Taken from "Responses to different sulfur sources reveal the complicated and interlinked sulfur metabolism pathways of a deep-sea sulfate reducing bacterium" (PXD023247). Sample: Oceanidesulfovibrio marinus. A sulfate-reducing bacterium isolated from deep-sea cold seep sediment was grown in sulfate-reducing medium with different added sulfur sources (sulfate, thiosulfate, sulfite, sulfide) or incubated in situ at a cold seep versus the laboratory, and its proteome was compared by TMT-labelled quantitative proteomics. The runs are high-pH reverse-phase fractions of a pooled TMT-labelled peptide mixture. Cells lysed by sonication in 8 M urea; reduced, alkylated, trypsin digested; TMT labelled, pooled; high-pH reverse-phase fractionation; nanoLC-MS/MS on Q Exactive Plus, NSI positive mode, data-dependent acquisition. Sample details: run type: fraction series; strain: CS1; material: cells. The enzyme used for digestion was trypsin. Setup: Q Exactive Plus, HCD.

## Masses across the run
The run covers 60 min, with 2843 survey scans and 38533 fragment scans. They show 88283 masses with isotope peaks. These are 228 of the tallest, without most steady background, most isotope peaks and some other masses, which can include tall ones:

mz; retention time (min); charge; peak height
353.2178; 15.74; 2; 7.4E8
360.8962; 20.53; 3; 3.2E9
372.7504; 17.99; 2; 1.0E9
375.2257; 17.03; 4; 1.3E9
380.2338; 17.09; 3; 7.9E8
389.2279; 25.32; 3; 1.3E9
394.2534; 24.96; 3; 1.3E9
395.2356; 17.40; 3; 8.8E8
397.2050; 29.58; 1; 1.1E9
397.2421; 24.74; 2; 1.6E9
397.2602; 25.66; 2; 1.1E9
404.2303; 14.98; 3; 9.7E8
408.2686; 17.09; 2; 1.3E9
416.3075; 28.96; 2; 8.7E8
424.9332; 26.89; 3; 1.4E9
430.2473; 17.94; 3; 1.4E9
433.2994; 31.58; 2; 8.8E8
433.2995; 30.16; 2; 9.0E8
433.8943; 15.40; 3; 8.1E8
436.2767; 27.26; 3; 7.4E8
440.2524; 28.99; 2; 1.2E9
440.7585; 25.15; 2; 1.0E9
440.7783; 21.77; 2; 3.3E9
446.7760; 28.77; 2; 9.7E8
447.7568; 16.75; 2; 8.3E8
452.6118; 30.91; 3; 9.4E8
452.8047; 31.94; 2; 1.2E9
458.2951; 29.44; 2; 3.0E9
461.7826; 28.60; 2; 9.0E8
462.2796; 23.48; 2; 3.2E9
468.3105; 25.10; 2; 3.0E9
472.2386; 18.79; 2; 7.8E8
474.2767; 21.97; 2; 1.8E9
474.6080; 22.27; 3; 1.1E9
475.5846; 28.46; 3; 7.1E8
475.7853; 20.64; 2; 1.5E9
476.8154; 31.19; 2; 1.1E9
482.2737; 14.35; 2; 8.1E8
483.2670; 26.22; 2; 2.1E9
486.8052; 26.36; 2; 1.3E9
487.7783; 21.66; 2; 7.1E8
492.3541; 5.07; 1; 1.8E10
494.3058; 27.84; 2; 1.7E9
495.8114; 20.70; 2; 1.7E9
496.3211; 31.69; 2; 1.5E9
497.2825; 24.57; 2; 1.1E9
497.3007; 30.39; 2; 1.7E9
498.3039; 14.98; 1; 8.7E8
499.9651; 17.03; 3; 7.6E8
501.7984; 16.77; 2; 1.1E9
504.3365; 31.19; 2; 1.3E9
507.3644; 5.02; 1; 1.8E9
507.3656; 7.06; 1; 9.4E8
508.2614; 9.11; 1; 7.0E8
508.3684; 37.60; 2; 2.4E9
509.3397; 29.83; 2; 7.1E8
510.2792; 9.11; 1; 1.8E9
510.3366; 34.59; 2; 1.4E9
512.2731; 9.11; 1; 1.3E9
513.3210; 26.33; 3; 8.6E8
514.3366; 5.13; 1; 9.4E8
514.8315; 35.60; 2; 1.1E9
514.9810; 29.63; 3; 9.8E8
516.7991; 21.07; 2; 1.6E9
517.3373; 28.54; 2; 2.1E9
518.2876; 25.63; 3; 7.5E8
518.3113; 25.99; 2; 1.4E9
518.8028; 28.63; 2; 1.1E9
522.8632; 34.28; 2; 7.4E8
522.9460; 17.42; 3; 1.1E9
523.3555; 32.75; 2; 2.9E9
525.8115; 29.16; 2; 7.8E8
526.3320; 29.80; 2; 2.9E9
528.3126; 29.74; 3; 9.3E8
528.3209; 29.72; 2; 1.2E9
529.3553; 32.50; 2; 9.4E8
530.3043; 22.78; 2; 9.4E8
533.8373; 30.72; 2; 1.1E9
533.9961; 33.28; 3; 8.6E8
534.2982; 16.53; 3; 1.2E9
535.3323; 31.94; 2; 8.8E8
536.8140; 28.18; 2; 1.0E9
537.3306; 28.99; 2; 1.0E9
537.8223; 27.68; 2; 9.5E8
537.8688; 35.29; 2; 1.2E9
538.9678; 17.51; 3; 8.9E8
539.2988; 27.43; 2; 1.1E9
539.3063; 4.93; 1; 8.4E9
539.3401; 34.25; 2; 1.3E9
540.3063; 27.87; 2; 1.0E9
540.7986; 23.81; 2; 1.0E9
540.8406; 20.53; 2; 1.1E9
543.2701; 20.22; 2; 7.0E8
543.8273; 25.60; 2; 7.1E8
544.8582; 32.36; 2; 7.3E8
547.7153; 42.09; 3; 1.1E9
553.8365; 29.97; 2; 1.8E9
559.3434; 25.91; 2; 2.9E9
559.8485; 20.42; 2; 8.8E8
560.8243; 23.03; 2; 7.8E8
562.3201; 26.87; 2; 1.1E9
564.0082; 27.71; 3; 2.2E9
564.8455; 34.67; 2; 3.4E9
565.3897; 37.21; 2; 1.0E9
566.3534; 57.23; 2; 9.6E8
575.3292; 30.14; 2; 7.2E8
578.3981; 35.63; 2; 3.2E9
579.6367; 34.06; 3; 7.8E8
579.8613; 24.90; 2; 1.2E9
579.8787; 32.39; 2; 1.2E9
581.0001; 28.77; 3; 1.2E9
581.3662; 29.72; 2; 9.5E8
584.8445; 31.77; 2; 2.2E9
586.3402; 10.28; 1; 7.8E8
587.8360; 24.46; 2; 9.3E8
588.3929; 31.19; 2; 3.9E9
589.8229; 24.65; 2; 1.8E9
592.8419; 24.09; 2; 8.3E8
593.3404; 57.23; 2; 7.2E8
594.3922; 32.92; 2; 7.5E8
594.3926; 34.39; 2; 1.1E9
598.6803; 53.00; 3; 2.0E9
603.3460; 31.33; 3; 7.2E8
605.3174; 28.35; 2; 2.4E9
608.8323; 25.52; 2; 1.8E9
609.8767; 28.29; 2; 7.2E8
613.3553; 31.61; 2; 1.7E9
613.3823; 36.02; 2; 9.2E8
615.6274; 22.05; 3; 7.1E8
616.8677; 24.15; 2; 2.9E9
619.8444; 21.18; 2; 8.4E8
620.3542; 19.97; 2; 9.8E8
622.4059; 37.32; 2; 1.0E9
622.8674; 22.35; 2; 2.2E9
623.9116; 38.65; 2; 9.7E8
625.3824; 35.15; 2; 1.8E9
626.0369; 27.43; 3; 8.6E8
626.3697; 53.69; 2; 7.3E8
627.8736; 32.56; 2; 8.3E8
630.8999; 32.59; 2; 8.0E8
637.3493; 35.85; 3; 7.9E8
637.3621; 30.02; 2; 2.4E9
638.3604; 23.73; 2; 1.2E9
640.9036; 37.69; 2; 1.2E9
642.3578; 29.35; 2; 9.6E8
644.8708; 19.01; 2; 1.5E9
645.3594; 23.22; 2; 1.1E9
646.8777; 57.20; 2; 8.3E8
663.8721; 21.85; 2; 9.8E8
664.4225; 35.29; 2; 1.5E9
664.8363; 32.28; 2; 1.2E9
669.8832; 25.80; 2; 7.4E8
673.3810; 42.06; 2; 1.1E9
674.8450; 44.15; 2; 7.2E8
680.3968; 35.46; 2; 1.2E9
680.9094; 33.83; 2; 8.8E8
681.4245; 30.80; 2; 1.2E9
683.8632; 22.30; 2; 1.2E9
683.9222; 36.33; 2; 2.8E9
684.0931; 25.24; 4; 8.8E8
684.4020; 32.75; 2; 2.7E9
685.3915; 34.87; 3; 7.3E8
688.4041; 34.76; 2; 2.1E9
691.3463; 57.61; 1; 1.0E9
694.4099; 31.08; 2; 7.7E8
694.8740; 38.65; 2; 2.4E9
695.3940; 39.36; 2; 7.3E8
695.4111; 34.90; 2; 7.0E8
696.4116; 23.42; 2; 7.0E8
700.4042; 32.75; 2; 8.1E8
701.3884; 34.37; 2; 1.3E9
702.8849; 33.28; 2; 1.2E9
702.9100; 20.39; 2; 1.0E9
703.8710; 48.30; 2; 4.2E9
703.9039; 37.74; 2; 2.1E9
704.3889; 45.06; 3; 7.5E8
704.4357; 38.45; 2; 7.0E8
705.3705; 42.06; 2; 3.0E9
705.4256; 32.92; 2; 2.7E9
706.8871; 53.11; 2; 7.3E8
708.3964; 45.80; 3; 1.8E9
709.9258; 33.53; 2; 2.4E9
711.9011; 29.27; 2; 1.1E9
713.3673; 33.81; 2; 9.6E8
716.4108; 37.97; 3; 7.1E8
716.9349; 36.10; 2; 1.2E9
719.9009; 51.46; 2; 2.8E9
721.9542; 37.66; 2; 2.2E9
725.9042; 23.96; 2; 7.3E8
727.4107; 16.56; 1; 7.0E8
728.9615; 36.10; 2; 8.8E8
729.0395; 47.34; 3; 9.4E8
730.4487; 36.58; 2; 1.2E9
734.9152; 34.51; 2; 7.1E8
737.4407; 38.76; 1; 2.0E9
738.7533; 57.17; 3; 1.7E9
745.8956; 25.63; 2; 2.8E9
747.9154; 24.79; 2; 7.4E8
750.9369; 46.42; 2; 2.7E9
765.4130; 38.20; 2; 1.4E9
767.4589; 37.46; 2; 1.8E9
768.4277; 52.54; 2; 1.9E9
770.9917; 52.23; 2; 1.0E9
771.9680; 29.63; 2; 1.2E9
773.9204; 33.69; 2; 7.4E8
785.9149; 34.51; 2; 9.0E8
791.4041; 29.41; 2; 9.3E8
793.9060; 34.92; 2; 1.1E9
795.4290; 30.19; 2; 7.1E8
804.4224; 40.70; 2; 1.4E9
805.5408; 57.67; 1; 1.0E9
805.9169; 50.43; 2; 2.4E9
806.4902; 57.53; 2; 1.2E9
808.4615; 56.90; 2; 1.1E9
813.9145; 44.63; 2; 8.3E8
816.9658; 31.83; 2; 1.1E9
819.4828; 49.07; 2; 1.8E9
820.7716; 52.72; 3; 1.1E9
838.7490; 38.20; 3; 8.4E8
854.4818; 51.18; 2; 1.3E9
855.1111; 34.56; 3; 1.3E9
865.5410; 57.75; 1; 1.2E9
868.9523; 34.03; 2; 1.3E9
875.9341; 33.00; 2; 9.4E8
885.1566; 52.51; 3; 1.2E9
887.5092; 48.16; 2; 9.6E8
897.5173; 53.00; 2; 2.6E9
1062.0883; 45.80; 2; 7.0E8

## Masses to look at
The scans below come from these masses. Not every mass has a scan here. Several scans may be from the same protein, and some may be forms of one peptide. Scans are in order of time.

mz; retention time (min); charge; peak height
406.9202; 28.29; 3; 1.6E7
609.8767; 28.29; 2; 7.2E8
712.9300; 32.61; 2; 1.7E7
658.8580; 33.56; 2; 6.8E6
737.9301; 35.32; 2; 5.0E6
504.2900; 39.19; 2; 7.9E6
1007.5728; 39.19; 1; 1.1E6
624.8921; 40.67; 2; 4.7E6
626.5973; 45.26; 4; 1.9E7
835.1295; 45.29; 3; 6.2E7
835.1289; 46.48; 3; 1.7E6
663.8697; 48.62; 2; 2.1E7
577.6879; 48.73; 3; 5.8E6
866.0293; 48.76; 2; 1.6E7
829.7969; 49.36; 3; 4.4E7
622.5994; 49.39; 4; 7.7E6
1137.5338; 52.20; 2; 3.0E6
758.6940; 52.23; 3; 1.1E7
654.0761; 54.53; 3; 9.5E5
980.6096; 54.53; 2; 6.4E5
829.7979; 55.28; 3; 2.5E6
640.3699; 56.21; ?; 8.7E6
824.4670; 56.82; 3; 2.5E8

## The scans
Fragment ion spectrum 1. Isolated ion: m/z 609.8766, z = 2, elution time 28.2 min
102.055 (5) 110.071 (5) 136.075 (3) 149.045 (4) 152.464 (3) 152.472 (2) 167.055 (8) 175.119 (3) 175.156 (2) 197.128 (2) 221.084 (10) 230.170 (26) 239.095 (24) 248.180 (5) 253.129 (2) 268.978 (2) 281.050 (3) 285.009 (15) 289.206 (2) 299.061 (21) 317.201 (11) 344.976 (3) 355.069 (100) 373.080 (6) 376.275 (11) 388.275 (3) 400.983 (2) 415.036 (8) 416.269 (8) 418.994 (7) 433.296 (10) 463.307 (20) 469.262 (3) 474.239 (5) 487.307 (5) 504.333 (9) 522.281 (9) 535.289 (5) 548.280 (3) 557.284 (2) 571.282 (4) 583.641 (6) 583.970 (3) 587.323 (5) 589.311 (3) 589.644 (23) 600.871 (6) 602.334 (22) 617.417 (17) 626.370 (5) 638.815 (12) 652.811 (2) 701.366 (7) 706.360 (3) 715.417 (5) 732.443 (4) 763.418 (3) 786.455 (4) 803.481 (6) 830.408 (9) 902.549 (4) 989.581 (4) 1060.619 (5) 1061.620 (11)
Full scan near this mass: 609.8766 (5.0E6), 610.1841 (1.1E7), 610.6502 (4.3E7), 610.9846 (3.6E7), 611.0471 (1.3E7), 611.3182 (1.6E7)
Leading candidate: [TMT6plex]-SVADLAGK[TMT6plex] (confidence 99%)
Interpreted peaks: {"230.170": "cleaved tag", "289.206": "a1", "317.201": "b1", "376.275": "y1", "388.275": "a2", "416.269": "b2", "433.296": "y2", "487.307": "b3", "504.333": "y3", "600.871": "p-18^2", "602.334": "b4", "617.417": "y4", "715.417": "b5", "732.443": "y5", "786.455": "b6", "803.481": "y6", "902.549": "y7"}

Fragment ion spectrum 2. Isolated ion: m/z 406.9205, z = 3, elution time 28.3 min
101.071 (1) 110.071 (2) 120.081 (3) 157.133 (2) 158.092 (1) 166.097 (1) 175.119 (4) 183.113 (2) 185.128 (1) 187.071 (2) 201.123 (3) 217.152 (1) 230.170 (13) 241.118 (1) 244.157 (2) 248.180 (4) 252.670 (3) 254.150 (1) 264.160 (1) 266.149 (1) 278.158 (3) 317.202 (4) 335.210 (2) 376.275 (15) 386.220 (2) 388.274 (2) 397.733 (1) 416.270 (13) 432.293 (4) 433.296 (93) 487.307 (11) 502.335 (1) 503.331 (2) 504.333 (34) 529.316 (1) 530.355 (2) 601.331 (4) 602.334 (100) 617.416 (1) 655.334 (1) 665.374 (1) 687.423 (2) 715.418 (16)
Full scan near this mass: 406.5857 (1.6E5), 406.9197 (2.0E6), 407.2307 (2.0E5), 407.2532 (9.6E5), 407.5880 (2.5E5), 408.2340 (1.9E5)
The same neutral mass as scan 1, at another charge and at about the same time. The peaks in common include that scan's b2, b3, b4, b5, y1, y2, y3 and y4.
Leading candidate: [TMT6plex]-SVADLAGK[TMT6plex] (confidence 99%)
Interpreted peaks: {"157.133": "internal LA-28", "185.128": "internal LA", "187.071": "internal AD", "217.152": "y2^2", "230.170": "cleaved tag", "244.157": "y3-17^2", "252.670": "y3^2", "317.202": "b1", "376.275": "y1", "388.274": "a2", "416.270": "b2", "433.296": "y2", "487.307": "b3", "504.333": "y3", "602.334": "b4", "617.416": "y4", "687.423": "a5", "715.418": "b5"}

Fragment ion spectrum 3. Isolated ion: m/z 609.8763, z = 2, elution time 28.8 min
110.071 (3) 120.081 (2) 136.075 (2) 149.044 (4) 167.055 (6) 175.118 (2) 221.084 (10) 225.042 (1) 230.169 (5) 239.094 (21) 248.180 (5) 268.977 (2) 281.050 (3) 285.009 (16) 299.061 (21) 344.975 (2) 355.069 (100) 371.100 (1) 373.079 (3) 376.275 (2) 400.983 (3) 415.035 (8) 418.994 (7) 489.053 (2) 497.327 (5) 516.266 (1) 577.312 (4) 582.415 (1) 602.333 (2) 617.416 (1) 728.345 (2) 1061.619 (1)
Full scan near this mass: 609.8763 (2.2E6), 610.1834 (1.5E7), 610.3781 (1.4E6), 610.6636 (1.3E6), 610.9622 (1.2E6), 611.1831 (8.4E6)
Same precursor as scan 1. Shared peaks include scan 1's b4, y1 and y4.
Leading candidate: [TMT6plex]-SVADLAGK[TMT6plex] (confidence 90%)
Interpreted peaks: {"230.169": "cleaved tag", "376.275": "y1", "602.333": "b4", "617.416": "y4"}

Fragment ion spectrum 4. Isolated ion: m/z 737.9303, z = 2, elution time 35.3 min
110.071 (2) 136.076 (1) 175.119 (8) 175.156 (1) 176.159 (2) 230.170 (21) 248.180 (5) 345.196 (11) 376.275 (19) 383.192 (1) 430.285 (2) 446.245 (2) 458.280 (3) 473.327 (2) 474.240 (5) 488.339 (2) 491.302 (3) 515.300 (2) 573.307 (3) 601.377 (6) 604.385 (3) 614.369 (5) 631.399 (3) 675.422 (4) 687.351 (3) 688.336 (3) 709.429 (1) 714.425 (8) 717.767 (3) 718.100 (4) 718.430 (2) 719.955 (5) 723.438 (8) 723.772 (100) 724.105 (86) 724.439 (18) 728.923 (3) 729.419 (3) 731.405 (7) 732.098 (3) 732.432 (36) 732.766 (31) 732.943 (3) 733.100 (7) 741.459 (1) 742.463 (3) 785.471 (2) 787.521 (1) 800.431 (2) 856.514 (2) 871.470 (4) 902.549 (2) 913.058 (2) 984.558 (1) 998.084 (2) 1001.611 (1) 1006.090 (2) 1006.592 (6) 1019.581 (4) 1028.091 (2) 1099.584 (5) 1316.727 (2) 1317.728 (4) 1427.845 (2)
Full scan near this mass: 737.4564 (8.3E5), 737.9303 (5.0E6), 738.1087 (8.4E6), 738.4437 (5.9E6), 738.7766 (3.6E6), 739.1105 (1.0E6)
Leading candidate: [TMT6plex]-DEVNLALN[Deamidated]K[TMT6plex] (confidence 99%)
Interpreted peaks: {"230.170": "cleaved tag", "345.196": "b1", "376.275": "y1", "446.245": "a2", "474.240": "b2", "491.302": "y2", "573.307": "b3", "604.385": "y3", "675.422": "y4", "687.351": "b4", "728.923": "p-18^2", "729.419": "p-17^2", "800.431": "b5", "871.470": "b6", "902.549": "y6", "984.558": "b7", "1001.611": "y7", "1099.584": "b8"}

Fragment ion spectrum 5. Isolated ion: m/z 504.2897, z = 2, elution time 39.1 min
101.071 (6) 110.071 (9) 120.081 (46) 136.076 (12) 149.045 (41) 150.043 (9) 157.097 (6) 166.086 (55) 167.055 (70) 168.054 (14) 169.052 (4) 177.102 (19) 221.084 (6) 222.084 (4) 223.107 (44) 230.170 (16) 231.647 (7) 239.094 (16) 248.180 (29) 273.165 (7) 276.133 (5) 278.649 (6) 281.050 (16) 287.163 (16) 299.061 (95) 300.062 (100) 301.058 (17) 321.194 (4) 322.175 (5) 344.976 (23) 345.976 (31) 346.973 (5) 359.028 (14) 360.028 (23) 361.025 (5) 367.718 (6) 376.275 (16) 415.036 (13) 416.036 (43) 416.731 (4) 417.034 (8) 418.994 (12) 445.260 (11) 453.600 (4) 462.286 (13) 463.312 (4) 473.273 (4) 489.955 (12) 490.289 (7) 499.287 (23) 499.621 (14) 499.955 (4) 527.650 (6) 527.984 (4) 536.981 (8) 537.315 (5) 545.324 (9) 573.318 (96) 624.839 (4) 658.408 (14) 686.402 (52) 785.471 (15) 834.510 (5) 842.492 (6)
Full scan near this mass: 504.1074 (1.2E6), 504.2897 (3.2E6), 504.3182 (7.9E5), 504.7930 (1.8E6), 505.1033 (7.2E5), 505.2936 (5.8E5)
Leading candidate: [TMT6plex]-TNQIVGF (confidence 95%)
Interpreted peaks: {"101.071": "immonium Q", "120.081": "immonium F", "166.086": "y1", "223.107": "y2", "230.170": "cleaved tag", "322.175": "y3", "445.260": "b2", "545.324": "a3", "573.318": "b3", "658.408": "a4", "686.402": "b4", "785.471": "b5", "842.492": "b6"}

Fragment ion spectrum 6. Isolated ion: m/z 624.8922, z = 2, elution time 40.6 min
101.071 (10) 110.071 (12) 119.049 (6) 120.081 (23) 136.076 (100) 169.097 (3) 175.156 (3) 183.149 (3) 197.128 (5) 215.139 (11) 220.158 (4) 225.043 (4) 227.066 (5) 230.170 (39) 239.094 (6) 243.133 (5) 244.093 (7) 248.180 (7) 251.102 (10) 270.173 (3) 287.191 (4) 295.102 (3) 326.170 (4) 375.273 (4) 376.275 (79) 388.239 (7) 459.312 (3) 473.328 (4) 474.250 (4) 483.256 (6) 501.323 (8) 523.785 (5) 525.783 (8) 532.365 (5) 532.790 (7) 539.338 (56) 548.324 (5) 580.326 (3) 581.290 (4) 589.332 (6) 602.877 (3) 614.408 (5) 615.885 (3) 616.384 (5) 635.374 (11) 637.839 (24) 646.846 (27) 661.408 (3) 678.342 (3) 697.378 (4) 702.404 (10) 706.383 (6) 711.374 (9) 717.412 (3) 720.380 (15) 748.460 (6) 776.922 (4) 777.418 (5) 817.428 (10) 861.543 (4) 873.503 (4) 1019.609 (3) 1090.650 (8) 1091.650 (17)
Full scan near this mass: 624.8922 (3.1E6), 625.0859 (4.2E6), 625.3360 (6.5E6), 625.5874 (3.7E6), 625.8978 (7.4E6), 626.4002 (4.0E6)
Leading candidate: [TMT6plex]-GTLICGVK[TMT6plex] (confidence 99%)
Interpreted peaks: {"230.170": "cleaved tag", "287.191": "b1", "376.275": "y1", "388.239": "b2", "473.328": "a3", "501.323": "b3", "532.365": "y3", "614.408": "b4", "615.885": "p-18^2", "635.374": "y4", "717.412": "b5", "748.460": "y5", "861.543": "y6", "873.503": "b7"}

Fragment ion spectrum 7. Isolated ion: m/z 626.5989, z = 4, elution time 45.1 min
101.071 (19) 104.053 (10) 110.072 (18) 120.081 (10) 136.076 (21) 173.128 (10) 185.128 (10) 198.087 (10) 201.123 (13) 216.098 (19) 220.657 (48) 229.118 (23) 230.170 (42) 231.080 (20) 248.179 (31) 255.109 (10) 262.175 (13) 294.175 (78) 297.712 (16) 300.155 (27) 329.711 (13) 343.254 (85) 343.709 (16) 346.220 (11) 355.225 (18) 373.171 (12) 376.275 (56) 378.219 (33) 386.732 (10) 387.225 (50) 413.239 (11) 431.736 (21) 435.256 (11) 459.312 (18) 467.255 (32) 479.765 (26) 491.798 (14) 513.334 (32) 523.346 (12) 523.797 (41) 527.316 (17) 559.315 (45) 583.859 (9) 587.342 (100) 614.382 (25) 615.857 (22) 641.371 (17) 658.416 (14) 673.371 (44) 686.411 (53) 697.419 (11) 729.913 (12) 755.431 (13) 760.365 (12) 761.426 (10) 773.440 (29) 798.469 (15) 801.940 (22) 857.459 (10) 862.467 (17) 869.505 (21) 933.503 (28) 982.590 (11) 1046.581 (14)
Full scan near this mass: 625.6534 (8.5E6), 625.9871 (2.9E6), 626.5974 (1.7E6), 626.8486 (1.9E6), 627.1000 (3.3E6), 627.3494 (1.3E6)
Leading candidate: [TMT6plex]-IPM[Oxidation]VSQGSIDLAIATM[Oxidation]THK[TMT6plex] (confidence 99%)
Interpreted peaks: {"101.071": "immonium Q", "104.053": "immonium M", "110.072": "immonium H", "173.128": "internal SI-28", "185.128": "internal LA", "198.087": "internal SQ-18", "201.123": "internal SI", "216.098": "internal SQ", "229.118": "internal ID", "230.170": "cleaved tag", "300.155": "internal DLA", "343.254": "b1", "373.171": "internal GSID", "376.275": "y1", "413.239": "internal IDLA", "431.736": "y5^2", "435.256": "y6-64^2", "467.255": "y6^2", "491.798": "y7-64^2", "513.334": "y2", "523.346": "b3-64", "523.797": "y7^2", "527.316": "y8-64^2", "559.315": "y8^2", "583.859": "y9-64^2", "587.342": "b3", "614.382": "y3", "615.857": "y9^2", "641.371": "y10-64^2", "658.416": "a4", "673.371": "y10^2", "686.411": "b4", "697.419": "y4-64", "729.913": "y11^2", "755.431": "b5-18", "773.440": "b5", "798.469": "y5-64", "801.940": "y13^2", "857.459": "y14-17^2", "862.467": "y5", "869.505": "y6-64", "933.503": "y6", "982.590": "y7-64", "1046.581": "y7"}

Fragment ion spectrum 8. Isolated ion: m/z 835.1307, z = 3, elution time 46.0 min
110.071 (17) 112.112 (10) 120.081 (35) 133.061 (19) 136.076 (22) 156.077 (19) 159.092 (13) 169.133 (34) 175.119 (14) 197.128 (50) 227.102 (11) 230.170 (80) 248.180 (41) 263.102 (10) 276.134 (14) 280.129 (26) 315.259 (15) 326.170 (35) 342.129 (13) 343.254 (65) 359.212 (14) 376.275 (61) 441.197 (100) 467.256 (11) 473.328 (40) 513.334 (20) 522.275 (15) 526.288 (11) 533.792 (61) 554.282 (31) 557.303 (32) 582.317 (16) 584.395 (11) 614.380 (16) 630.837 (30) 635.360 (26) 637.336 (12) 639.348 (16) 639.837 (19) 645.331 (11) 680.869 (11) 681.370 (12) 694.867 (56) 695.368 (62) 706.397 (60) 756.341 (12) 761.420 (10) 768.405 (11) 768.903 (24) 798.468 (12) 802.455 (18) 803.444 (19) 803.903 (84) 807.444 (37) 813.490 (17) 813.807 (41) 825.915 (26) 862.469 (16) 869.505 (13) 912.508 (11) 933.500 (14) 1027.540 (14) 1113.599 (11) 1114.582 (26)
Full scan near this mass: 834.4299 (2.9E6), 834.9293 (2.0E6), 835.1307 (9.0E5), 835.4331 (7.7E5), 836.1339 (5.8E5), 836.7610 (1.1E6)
Same neutral mass as scan 7, in a different charge state. Shared peaks include scan 7's b1, y1, y2, y3, y5, y6 and y6^2.
Leading candidate: [TMT6plex]-IPM[Oxidation]VSQGSIDLAIATM[Oxidation]THK[TMT6plex] (confidence 90%)
Interpreted peaks: {"110.071": "immonium H", "230.170": "cleaved tag", "315.259": "a1", "343.254": "b1", "376.275": "y1", "467.256": "y6^2", "513.334": "y2", "614.380": "y3", "761.420": "y4", "798.468": "y5-64", "862.469": "y5", "869.505": "y6-64", "933.500": "y6", "1027.540": "b8-18"}

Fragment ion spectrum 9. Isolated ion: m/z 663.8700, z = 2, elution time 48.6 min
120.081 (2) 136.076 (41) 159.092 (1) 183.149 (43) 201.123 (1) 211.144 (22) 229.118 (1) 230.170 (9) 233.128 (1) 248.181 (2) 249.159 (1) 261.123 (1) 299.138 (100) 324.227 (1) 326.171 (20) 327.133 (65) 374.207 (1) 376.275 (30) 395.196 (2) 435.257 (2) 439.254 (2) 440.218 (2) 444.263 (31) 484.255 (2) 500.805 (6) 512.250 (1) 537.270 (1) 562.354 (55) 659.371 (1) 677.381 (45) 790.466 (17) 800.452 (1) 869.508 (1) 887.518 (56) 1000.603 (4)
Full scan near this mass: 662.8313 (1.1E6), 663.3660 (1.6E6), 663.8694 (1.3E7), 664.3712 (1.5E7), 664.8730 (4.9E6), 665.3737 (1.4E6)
Leading candidate: YYLPLDWK[TMT6plex] (confidence 99%)
Interpreted peaks: {"136.076": "immonium Y", "159.092": "immonium W", "183.149": "internal LP-28", "201.123": "internal LD-28", "211.144": "internal LP", "229.118": "internal LD", "230.170": "cleaved tag", "299.138": "a2", "324.227": "internal LPL", "326.171": "internal PLD", "327.133": "b2", "374.207": "internal YLP", "376.275": "y1", "435.257": "y5-18^2", "439.254": "internal LPLD", "440.218": "b3", "444.263": "y5^2", "500.805": "y6^2", "512.250": "internal PLDW", "537.270": "b4", "562.354": "y2", "659.371": "y3-18", "677.381": "y3", "790.466": "y4", "869.508": "y5-18", "887.518": "y5", "1000.603": "y6"}

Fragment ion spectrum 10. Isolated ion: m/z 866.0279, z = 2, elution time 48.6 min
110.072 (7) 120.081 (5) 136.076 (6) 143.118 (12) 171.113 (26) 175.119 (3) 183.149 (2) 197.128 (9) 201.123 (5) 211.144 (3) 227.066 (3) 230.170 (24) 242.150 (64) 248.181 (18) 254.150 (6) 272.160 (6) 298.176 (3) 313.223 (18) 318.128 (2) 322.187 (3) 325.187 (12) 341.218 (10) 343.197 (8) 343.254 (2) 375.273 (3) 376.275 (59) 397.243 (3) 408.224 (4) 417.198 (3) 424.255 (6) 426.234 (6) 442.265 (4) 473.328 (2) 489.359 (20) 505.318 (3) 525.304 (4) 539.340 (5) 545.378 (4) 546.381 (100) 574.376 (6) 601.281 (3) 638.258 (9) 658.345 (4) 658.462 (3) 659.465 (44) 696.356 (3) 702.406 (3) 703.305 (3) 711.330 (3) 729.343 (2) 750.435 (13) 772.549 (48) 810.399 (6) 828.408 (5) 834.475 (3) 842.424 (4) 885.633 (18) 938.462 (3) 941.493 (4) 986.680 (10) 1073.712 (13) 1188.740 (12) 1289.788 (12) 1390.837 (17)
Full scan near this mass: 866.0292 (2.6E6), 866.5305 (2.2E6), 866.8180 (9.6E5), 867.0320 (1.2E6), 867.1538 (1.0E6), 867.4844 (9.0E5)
Leading candidate: VAAVTTDSTILLGLK[TMT6plex] (confidence 99%)
Interpreted peaks: {"143.118": "a2", "171.113": "b2", "201.123": "internal VT", "230.170": "cleaved tag", "242.150": "b3", "254.150": "internal AVT-18", "272.160": "internal AVT", "313.223": "a4", "318.128": "internal TTD", "341.218": "b4", "343.197": "internal AAVT", "376.275": "y1", "417.198": "internal VTTD", "424.255": "b5-18", "442.265": "b5", "489.359": "y2", "525.304": "b6-18", "546.381": "y3", "658.345": "b7", "659.465": "y4", "772.549": "y5", "828.408": "b9-18", "885.633": "y6", "941.493": "b10-18", "986.680": "y7", "1073.712": "y8", "1188.740": "y9", "1289.788": "y10", "1390.837": "y11"}

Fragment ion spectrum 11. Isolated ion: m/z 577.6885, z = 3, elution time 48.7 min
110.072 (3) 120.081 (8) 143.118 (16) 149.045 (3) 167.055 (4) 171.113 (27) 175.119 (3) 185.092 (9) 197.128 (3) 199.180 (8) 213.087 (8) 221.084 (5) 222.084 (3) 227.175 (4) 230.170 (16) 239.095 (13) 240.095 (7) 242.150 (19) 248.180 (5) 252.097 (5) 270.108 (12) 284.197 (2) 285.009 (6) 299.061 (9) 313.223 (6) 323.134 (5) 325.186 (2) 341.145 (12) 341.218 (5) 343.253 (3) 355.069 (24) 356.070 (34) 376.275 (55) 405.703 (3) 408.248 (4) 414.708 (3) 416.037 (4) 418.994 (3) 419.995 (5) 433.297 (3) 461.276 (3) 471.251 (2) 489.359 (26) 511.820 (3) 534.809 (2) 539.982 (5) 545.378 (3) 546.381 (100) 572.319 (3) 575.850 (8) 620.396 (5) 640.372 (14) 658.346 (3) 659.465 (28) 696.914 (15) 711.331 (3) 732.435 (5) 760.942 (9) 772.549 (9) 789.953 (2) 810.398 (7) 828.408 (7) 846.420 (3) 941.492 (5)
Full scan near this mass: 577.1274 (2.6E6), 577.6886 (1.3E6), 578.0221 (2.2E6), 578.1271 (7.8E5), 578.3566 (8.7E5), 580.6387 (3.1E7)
Same neutral mass as scan 10, at another charge and at about the same time. The peaks in common include that scan's b3, b4, b7, y1, y2, y3, y4 and y5.
Leading candidate: VAAVTTDSTILLGLK[TMT6plex] (confidence 99%)
Interpreted peaks: {"143.118": "a2", "171.113": "b2", "199.180": "internal IL-28", "227.175": "internal IL", "230.170": "cleaved tag", "242.150": "b3", "284.197": "internal LLG", "313.223": "a4", "341.218": "b4", "376.275": "y1", "489.359": "y2", "546.381": "y3", "658.346": "b7", "659.465": "y4", "772.549": "y5", "828.408": "b9-18", "846.420": "b9", "941.492": "b10-18"}

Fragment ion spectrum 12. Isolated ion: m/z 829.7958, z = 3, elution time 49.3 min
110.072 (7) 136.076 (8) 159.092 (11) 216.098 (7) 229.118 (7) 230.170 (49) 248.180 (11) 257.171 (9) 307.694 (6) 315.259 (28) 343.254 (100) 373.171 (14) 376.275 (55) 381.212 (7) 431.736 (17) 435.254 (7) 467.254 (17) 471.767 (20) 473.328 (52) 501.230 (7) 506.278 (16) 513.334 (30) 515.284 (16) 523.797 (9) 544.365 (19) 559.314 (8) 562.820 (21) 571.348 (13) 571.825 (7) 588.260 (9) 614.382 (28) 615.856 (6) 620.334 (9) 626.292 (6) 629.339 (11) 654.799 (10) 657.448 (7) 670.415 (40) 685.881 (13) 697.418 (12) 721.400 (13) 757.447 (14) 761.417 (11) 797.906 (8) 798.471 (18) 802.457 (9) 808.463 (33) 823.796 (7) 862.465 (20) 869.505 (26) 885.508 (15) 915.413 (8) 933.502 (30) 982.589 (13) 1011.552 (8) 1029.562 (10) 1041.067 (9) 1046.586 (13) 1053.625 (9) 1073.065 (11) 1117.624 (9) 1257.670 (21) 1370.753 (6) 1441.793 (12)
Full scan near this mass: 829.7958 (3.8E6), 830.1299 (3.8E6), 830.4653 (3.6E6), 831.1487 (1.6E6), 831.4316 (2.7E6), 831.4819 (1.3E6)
Relative to scan 7, the neutral mass is about 16.00 Da lighter. Shared peaks include that scan's y5, y5^2, y6, y6^2, y7, y7^2, y8^2 and y9^2. Moved by the same mass: scan 7's b3 to 571.348, b4 to 670.415, b5 to 757.447.
Leading candidate: [TMT6plex]-IPMVSQGSIDLAIATM[Oxidation]THK[TMT6plex] (confidence 99%)
Interpreted peaks: {"110.072": "immonium H", "216.098": "internal SQ", "229.118": "internal ID", "230.170": "cleaved tag", "257.171": "y2^2", "307.694": "y3^2", "315.259": "a1", "343.254": "b1", "373.171": "internal GSID", "376.275": "y1", "381.212": "y4^2", "431.736": "y5^2", "435.254": "y6-64^2", "467.254": "y6^2", "513.334": "y2", "515.284": "y7-17^2", "523.797": "y7^2", "559.314": "y8^2", "571.348": "b3", "614.382": "y3", "615.856": "y9^2", "670.415": "b4", "697.418": "y4-64", "721.400": "y11-17^2", "757.447": "b5", "761.417": "y4", "798.471": "y5-64", "808.463": "p-64^3", "823.796": "p-18^3", "862.465": "y5", "869.505": "y6-64", "885.508": "b6", "933.502": "y6", "982.589": "y7-64", "1011.552": "b8-18", "1029.562": "b8", "1041.067": "y18-64^2", "1046.586": "y7", "1053.625": "y8-64", "1073.065": "y18^2", "1117.624": "y8", "1257.670": "b10", "1370.753": "b11", "1441.793": "b12"}

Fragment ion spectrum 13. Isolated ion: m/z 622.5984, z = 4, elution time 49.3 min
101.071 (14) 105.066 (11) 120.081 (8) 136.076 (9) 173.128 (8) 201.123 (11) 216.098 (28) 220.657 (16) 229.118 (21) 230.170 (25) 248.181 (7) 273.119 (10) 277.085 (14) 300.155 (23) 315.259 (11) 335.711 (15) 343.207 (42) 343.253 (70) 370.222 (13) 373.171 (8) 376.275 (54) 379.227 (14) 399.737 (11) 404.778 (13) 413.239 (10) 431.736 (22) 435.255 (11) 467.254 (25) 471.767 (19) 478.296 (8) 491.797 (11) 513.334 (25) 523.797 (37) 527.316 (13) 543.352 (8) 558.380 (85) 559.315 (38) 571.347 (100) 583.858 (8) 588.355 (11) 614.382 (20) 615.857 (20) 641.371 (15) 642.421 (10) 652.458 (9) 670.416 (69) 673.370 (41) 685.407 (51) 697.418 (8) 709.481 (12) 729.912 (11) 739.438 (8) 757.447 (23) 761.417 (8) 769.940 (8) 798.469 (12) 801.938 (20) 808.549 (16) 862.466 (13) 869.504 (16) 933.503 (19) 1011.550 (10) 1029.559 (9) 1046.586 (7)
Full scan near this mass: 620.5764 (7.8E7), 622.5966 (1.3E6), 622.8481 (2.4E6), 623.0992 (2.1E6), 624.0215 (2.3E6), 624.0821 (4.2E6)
Same neutral mass as scan 12, at another charge and at about the same time. Recurring here: that scan's y5, y5^2, y6, y6^2, y7, y7^2, y8^2 and y9^2.
Leading candidate: [TMT6plex]-IPMVSQGSIDLAIATM[Oxidation]THK[TMT6plex] (confidence 99%)
Interpreted peaks: {"101.071": "immonium Q", "173.128": "internal SI-28", "201.123": "internal SI", "216.098": "internal SQ", "229.118": "internal ID", "230.170": "cleaved tag", "273.119": "internal SQG", "300.155": "internal DLA", "315.259": "a1", "343.253": "b1", "373.171": "internal GSID", "376.275": "y1", "399.737": "y5-64^2", "413.239": "internal IDLA", "431.736": "y5^2", "435.255": "y6-64^2", "467.254": "y6^2", "491.797": "y7-64^2", "513.334": "y2", "523.797": "y7^2", "527.316": "y8-64^2", "543.352": "a3", "559.315": "y8^2", "571.347": "b3", "583.858": "y9-64^2", "614.382": "y3", "615.857": "y9^2", "641.371": "y10-64^2", "642.421": "a4", "670.416": "b4", "673.370": "y10^2", "697.418": "y4-64", "729.912": "y11^2", "739.438": "b5-18", "757.447": "b5", "761.417": "y4", "769.940": "y13-64^2", "798.469": "y5-64", "801.938": "y13^2", "862.466": "y5", "869.504": "y6-64", "933.503": "y6", "1011.550": "b8-18", "1029.559": "b8", "1046.586": "y7"}
Likely also present: [TMT6plex]-LPVIGVM[Oxidation]EVPPDK[TMT6plex]/3 at m/z 623.37, with y3 588.355, b4 652.458, y4 685.407, b5 709.481, b6 808.549

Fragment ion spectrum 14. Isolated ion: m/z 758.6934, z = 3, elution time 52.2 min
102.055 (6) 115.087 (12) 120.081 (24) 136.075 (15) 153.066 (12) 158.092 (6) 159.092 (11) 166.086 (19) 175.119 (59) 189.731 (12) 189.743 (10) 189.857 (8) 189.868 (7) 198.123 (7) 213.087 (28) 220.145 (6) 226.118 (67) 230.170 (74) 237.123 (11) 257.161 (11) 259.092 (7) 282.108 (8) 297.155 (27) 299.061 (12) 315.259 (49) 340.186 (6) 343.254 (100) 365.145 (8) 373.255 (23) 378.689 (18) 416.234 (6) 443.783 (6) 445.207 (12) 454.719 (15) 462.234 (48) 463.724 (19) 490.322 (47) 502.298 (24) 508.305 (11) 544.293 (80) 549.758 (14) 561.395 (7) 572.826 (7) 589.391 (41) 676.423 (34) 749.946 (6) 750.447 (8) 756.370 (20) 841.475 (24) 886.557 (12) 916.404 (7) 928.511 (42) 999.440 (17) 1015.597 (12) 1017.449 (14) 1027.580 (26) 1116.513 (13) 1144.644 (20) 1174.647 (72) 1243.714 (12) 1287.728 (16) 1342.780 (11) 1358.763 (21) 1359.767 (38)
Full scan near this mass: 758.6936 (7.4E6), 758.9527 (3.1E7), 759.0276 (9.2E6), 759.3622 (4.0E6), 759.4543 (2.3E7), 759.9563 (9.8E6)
Leading candidate: [TMT6plex]-DAQPDC[Carbamidomethyl]TVISFEGYPQAF (confidence 99%)
Interpreted peaks: {"102.055": "immonium E", "120.081": "immonium F", "136.075": "immonium Y", "166.086": "y1", "230.170": "cleaved tag", "237.123": "y2", "297.155": "internal AQP", "416.234": "b2", "445.207": "y4-17", "462.234": "y4", "544.293": "b3", "756.370": "b5", "916.404": "b6", "999.440": "b7-18", "1017.449": "b7", "1116.513": "b8"}

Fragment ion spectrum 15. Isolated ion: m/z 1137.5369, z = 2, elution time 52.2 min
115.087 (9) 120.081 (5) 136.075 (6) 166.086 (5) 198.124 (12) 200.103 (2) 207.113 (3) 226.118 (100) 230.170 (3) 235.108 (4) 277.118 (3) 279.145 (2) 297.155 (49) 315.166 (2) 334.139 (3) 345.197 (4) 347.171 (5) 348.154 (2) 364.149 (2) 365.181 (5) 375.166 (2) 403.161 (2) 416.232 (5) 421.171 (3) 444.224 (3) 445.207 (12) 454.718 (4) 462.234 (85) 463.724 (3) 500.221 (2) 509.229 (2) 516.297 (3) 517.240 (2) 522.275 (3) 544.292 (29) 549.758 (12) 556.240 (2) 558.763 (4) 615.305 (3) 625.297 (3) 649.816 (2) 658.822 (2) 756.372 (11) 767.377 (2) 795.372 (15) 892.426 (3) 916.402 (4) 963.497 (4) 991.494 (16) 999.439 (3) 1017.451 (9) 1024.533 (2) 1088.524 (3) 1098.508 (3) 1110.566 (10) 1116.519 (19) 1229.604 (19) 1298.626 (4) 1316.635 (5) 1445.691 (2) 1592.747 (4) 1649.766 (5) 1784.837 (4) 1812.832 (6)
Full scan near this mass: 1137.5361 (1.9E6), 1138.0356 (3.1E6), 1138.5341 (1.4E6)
The same neutral mass as scan 14, in a different charge state and at about the same time. Recurring here: that scan's b2, b3, b5, b6, b7, b8, y1 and y4.
Leading candidate: [TMT6plex]-DAQPDC[Carbamidomethyl]TVISFEGYPQAF (confidence 99%)
Interpreted peaks: {"120.081": "immonium F", "136.075": "immonium Y", "166.086": "y1", "198.124": "internal QP-28", "200.103": "internal AQ", "207.113": "internal SF-28", "226.118": "internal QP", "230.170": "cleaved tag", "235.108": "internal SF", "277.118": "internal FE", "297.155": "internal AQP", "334.139": "internal FEG", "345.197": "b1", "347.171": "y3-18", "348.154": "y3-17", "364.149": "internal SFE", "365.181": "y3", "416.232": "b2", "421.171": "internal SFEG", "444.224": "y4-18", "445.207": "y4-17", "462.234": "y4", "516.297": "a3", "544.292": "b3", "625.297": "y5", "756.372": "b5", "916.402": "b6", "999.439": "b7-18", "1017.451": "b7", "1088.524": "a8", "1098.508": "b8-18", "1116.519": "b8", "1229.604": "b9", "1298.626": "b10-18", "1316.635": "b10", "1445.691": "b11-18", "1592.747": "b12", "1649.766": "b13", "1784.837": "a14", "1812.832": "b14"}

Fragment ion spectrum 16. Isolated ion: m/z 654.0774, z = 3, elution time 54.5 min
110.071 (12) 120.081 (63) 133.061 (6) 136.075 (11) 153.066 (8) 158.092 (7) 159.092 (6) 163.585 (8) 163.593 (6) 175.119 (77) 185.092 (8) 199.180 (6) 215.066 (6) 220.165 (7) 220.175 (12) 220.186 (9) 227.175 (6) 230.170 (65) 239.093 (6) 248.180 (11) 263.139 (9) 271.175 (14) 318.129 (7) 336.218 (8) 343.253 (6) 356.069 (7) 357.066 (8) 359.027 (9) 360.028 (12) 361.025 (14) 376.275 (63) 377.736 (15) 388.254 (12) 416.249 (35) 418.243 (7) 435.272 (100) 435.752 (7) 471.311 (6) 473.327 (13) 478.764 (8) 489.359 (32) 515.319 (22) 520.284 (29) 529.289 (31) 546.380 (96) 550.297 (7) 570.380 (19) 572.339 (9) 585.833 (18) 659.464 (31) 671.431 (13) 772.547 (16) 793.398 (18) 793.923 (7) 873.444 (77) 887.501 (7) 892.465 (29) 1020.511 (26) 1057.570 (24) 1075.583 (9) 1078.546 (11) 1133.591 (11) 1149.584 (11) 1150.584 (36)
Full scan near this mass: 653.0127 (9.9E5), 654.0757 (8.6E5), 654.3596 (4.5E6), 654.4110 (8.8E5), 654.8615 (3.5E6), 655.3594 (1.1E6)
Against scan 11, the neutral mass is about 229.17 Da heavier. Shared peaks include scan 11's y1, y2, y3, y4 and y5. Moved by the same mass: that scan's b3 to 471.311, b4 to 570.380, b7 to 887.501, b9 to 1075.583.
Leading candidate: [TMT6plex]-VAAVTTDSTILLGLK[TMT6plex] (confidence 99%)
Interpreted peaks: {"230.170": "cleaved tag", "318.129": "internal TTD", "376.275": "y1", "471.311": "b3", "489.359": "y2", "546.380": "y3", "570.380": "b4", "659.464": "y4", "671.431": "b5", "772.547": "y5", "887.501": "b7", "1057.570": "b9-18", "1075.583": "b9"}
Likely also present: [TMT6plex]-WVGWDFIR/2 at m/z 654.36, with y1 175.119, y3 435.272, b2 515.319, y4 550.297, b3 572.339, y6 793.398, b5 873.444, y7 892.465, b6 1020.511, b7 1133.591

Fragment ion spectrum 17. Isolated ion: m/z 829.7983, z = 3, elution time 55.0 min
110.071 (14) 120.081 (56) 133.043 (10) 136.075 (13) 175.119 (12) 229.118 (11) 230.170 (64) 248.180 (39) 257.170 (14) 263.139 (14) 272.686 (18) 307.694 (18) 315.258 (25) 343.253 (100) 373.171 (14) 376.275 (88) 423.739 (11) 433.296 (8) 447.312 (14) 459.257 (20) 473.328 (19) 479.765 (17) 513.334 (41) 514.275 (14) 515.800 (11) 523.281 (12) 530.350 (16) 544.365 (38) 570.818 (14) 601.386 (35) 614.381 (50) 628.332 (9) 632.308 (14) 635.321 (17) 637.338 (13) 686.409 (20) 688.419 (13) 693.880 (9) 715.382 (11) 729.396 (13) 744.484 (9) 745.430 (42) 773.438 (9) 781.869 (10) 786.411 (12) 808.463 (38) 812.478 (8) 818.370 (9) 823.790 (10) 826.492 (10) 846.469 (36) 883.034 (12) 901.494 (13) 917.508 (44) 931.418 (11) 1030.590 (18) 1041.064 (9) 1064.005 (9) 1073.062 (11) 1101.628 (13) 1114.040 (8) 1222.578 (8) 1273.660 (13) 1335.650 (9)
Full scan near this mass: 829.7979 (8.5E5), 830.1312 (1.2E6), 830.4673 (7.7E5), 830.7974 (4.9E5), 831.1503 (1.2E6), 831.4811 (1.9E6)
Same precursor as scan 12, but 6 min later. A modification may sit on another residue here, which would move the fragments between the two sites. Recurring here: scan 12's b1, y1, y2, y2^2, y3, y3^2 and y18^2.
Leading candidate: [TMT6plex]-IPM[Oxidation]VSQGSIDLAIATMTHK[TMT6plex] (confidence 99%)
Interpreted peaks: {"110.071": "immonium H", "229.118": "internal ID", "230.170": "cleaved tag", "257.170": "y2^2", "307.694": "y3^2", "315.258": "a1", "343.253": "b1", "373.171": "internal GSID", "376.275": "y1", "423.739": "y5^2", "459.257": "y6^2", "513.334": "y2", "515.800": "y7^2", "614.381": "y3", "686.409": "b4", "773.438": "b5", "808.463": "p-64^3", "823.790": "p-18^3", "846.469": "y5", "901.494": "b6", "917.508": "y6", "1030.590": "y7", "1041.064": "y18-64^2", "1073.062": "y18^2", "1101.628": "y8", "1273.660": "b10"}

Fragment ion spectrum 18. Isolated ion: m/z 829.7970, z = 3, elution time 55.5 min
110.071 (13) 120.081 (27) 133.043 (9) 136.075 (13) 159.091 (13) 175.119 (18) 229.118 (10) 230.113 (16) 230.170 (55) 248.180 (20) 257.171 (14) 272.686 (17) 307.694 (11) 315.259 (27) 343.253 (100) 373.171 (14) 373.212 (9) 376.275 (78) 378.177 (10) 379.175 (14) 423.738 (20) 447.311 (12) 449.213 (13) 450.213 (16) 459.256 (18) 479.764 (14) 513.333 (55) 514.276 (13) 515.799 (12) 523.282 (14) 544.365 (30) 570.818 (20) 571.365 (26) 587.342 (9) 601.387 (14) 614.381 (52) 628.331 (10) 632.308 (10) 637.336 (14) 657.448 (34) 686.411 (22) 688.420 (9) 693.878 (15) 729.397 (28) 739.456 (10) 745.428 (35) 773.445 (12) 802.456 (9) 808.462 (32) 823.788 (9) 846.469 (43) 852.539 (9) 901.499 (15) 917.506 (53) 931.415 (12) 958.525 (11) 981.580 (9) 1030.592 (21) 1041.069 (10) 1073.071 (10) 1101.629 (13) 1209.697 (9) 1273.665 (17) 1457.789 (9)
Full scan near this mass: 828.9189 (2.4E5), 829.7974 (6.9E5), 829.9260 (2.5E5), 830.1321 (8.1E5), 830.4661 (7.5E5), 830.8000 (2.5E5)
Same precursor as scan 12, but 6 min later. A modification may sit on another residue here, which would move the fragments between the two sites. Shared peaks include scan 12's b1, y1, y2, y2^2, y3, y3^2 and y18^2.
Leading candidate: [TMT6plex]-IPM[Oxidation]VSQGSIDLAIATMTHK[TMT6plex] (confidence 99%)
Interpreted peaks: {"110.071": "immonium H", "229.118": "internal ID", "230.170": "cleaved tag", "257.171": "y2^2", "307.694": "y3^2", "315.259": "a1", "343.253": "b1", "373.171": "internal GSID", "373.212": "y4^2", "376.275": "y1", "423.738": "y5^2", "459.256": "y6^2", "513.333": "y2", "515.799": "y7^2", "587.342": "b3", "614.381": "y3", "686.411": "b4", "745.428": "y4", "773.445": "b5", "808.462": "p-64^3", "823.788": "p-18^3", "846.469": "y5", "901.499": "b6", "917.506": "y6", "958.525": "b7", "1030.592": "y7", "1041.069": "y18-64^2", "1073.071": "y18^2", "1101.629": "y8", "1273.665": "b10", "1457.789": "b12"}

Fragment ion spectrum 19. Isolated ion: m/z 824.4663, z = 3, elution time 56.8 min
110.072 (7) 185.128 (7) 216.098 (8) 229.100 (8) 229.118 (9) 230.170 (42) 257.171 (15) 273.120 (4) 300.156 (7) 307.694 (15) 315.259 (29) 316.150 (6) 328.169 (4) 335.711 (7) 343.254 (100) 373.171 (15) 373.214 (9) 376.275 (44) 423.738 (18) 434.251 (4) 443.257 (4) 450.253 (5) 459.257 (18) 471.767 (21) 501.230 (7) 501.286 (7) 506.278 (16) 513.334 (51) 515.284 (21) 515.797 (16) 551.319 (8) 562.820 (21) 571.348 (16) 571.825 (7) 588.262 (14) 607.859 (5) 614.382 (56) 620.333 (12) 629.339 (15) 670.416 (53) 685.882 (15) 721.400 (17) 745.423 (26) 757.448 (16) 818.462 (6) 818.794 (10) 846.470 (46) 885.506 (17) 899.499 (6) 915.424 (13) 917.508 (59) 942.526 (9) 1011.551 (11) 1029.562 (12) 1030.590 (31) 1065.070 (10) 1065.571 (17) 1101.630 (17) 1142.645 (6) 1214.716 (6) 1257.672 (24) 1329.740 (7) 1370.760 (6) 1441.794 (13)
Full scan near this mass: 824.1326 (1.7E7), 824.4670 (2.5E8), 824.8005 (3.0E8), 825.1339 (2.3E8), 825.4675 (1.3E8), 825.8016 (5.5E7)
Relative to scan 13, the neutral mass is about 15.99 Da lighter. Shared peaks include scan 13's b1, b3, b4, b5, b8, y1, y2 and y3. Moved by the same mass, divided by the ion's charge: scan 13's y4 to 745.423, y5 to 846.470, y5^2 to 423.738, y6 to 917.508, y6^2 to 459.257.
Leading candidate: [TMT6plex]-IPMVSQGSIDLAIATMTHK[TMT6plex] (confidence 99%)
Interpreted peaks: {"110.072": "immonium H", "185.128": "internal LA", "216.098": "internal SQ", "229.100": "internal PM", "229.118": "internal ID", "230.170": "cleaved tag", "257.171": "y2^2", "273.120": "internal SQG", "300.156": "internal DLA", "307.694": "y3^2", "315.259": "a1", "316.150": "internal SID", "328.169": "internal PMV", "343.254": "b1", "373.171": "internal GSID", "373.214": "y4^2", "376.275": "y1", "423.738": "y5^2", "450.253": "y6-18^2", "459.257": "y6^2", "513.334": "y2", "515.797": "y7^2", "551.319": "y8^2", "571.348": "b3", "607.859": "y9^2", "614.382": "y3", "670.416": "b4", "745.423": "y4", "757.448": "b5", "818.462": "p-18^3", "818.794": "p-17^3", "846.470": "y5", "885.506": "b6", "899.499": "y6-18", "917.508": "y6", "942.526": "b7", "1011.551": "b8-18", "1029.562": "b8", "1030.590": "y7", "1065.070": "y18^2", "1065.571": "y18^2 M+1", "1101.630": "y8", "1142.645": "b9", "1214.716": "y9", "1257.672": "b10", "1329.740": "y10", "1370.760": "b11", "1441.794": "b12"}

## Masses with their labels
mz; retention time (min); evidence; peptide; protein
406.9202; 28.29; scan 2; [TMT6plex]-SVADLAGK[TMT6plex]; Amino acid ABC transporter substrate-binding protein (A0A6P1ZHA6)
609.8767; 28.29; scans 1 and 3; [TMT6plex]-SVADLAGK[TMT6plex]; Amino acid ABC transporter substrate-binding protein (A0A6P1ZHA6)
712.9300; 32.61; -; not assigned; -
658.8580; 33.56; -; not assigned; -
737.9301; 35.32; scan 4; [TMT6plex]-DEVNLALN[Deamidated]K[TMT6plex]; Amino acid ABC transporter substrate-binding protein (A0A6P1ZHA6)
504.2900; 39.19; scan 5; [TMT6plex]-TNQIVGF; Amino acid ABC transporter substrate-binding protein (A0A6P1ZHA6)
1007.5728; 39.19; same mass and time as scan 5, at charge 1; [TMT6plex]-TNQIVGF; Amino acid ABC transporter substrate-binding protein (A0A6P1ZHA6)
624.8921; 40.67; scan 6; [TMT6plex]-GTLICGVK[TMT6plex]; Amino acid ABC transporter substrate-binding protein (A0A6P1ZHA6)
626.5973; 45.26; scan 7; [TMT6plex]-IPM[Oxidation]VSQGSIDLAIATM[Oxidation]THK[TMT6plex]; Amino acid ABC transporter substrate-binding protein (A0A6P1ZHA6)
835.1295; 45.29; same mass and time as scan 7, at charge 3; [TMT6plex]-IPM[Oxidation]VSQGSIDLAIATM[Oxidation]THK[TMT6plex]; Amino acid ABC transporter substrate-binding protein (A0A6P1ZHA6)
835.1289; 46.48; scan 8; [TMT6plex]-IPM[Oxidation]VSQGSIDLAIATM[Oxidation]THK[TMT6plex]; Amino acid ABC transporter substrate-binding protein (A0A6P1ZHA6)
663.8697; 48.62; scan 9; YYLPLDWK[TMT6plex]; Amino acid ABC transporter substrate-binding protein (A0A6P1ZHA6)
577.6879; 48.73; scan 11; VAAVTTDSTILLGLK[TMT6plex]; Amino acid ABC transporter substrate-binding protein (A0A6P1ZHA6)
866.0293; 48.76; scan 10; VAAVTTDSTILLGLK[TMT6plex]; Amino acid ABC transporter substrate-binding protein (A0A6P1ZHA6)
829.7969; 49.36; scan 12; [TMT6plex]-IPMVSQGSIDLAIATM[Oxidation]THK[TMT6plex]; Amino acid ABC transporter substrate-binding protein (A0A6P1ZHA6)
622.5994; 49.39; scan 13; [TMT6plex]-IPMVSQGSIDLAIATM[Oxidation]THK[TMT6plex]; Amino acid ABC transporter substrate-binding protein (A0A6P1ZHA6)
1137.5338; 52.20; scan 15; [TMT6plex]-DAQPDC[Carbamidomethyl]TVISFEGYPQAF; Amino acid ABC transporter substrate-binding protein (A0A6P1ZHA6)
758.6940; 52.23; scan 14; [TMT6plex]-DAQPDC[Carbamidomethyl]TVISFEGYPQAF; Amino acid ABC transporter substrate-binding protein (A0A6P1ZHA6)
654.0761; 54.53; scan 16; [TMT6plex]-VAAVTTDSTILLGLK[TMT6plex]; Amino acid ABC transporter substrate-binding protein (A0A6P1ZHA6)
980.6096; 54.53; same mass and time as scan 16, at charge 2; [TMT6plex]-VAAVTTDSTILLGLK[TMT6plex]; Amino acid ABC transporter substrate-binding protein (A0A6P1ZHA6)
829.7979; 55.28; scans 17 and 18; [TMT6plex]-IPM[Oxidation]VSQGSIDLAIATMTHK[TMT6plex]; Amino acid ABC transporter substrate-binding protein (A0A6P1ZHA6)
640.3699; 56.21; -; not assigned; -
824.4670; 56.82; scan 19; [TMT6plex]-IPMVSQGSIDLAIATMTHK[TMT6plex]; Amino acid ABC transporter substrate-binding protein (A0A6P1ZHA6)

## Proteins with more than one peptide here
- Scans 1, 2, 3, 4, 5, 6, 7, 8, 9, 10, 11, 12, 13, 14, 15, 16, 17, 18 and 19: 8 peptides of Amino acid ABC transporter substrate-binding protein (DQK91_12575, A0A6P1ZHA6). These scans cover residues 34-41, 54-60, 87-105, 135-142, 158-175, 183-197, 231-239 and 260-267 of its 272 residues.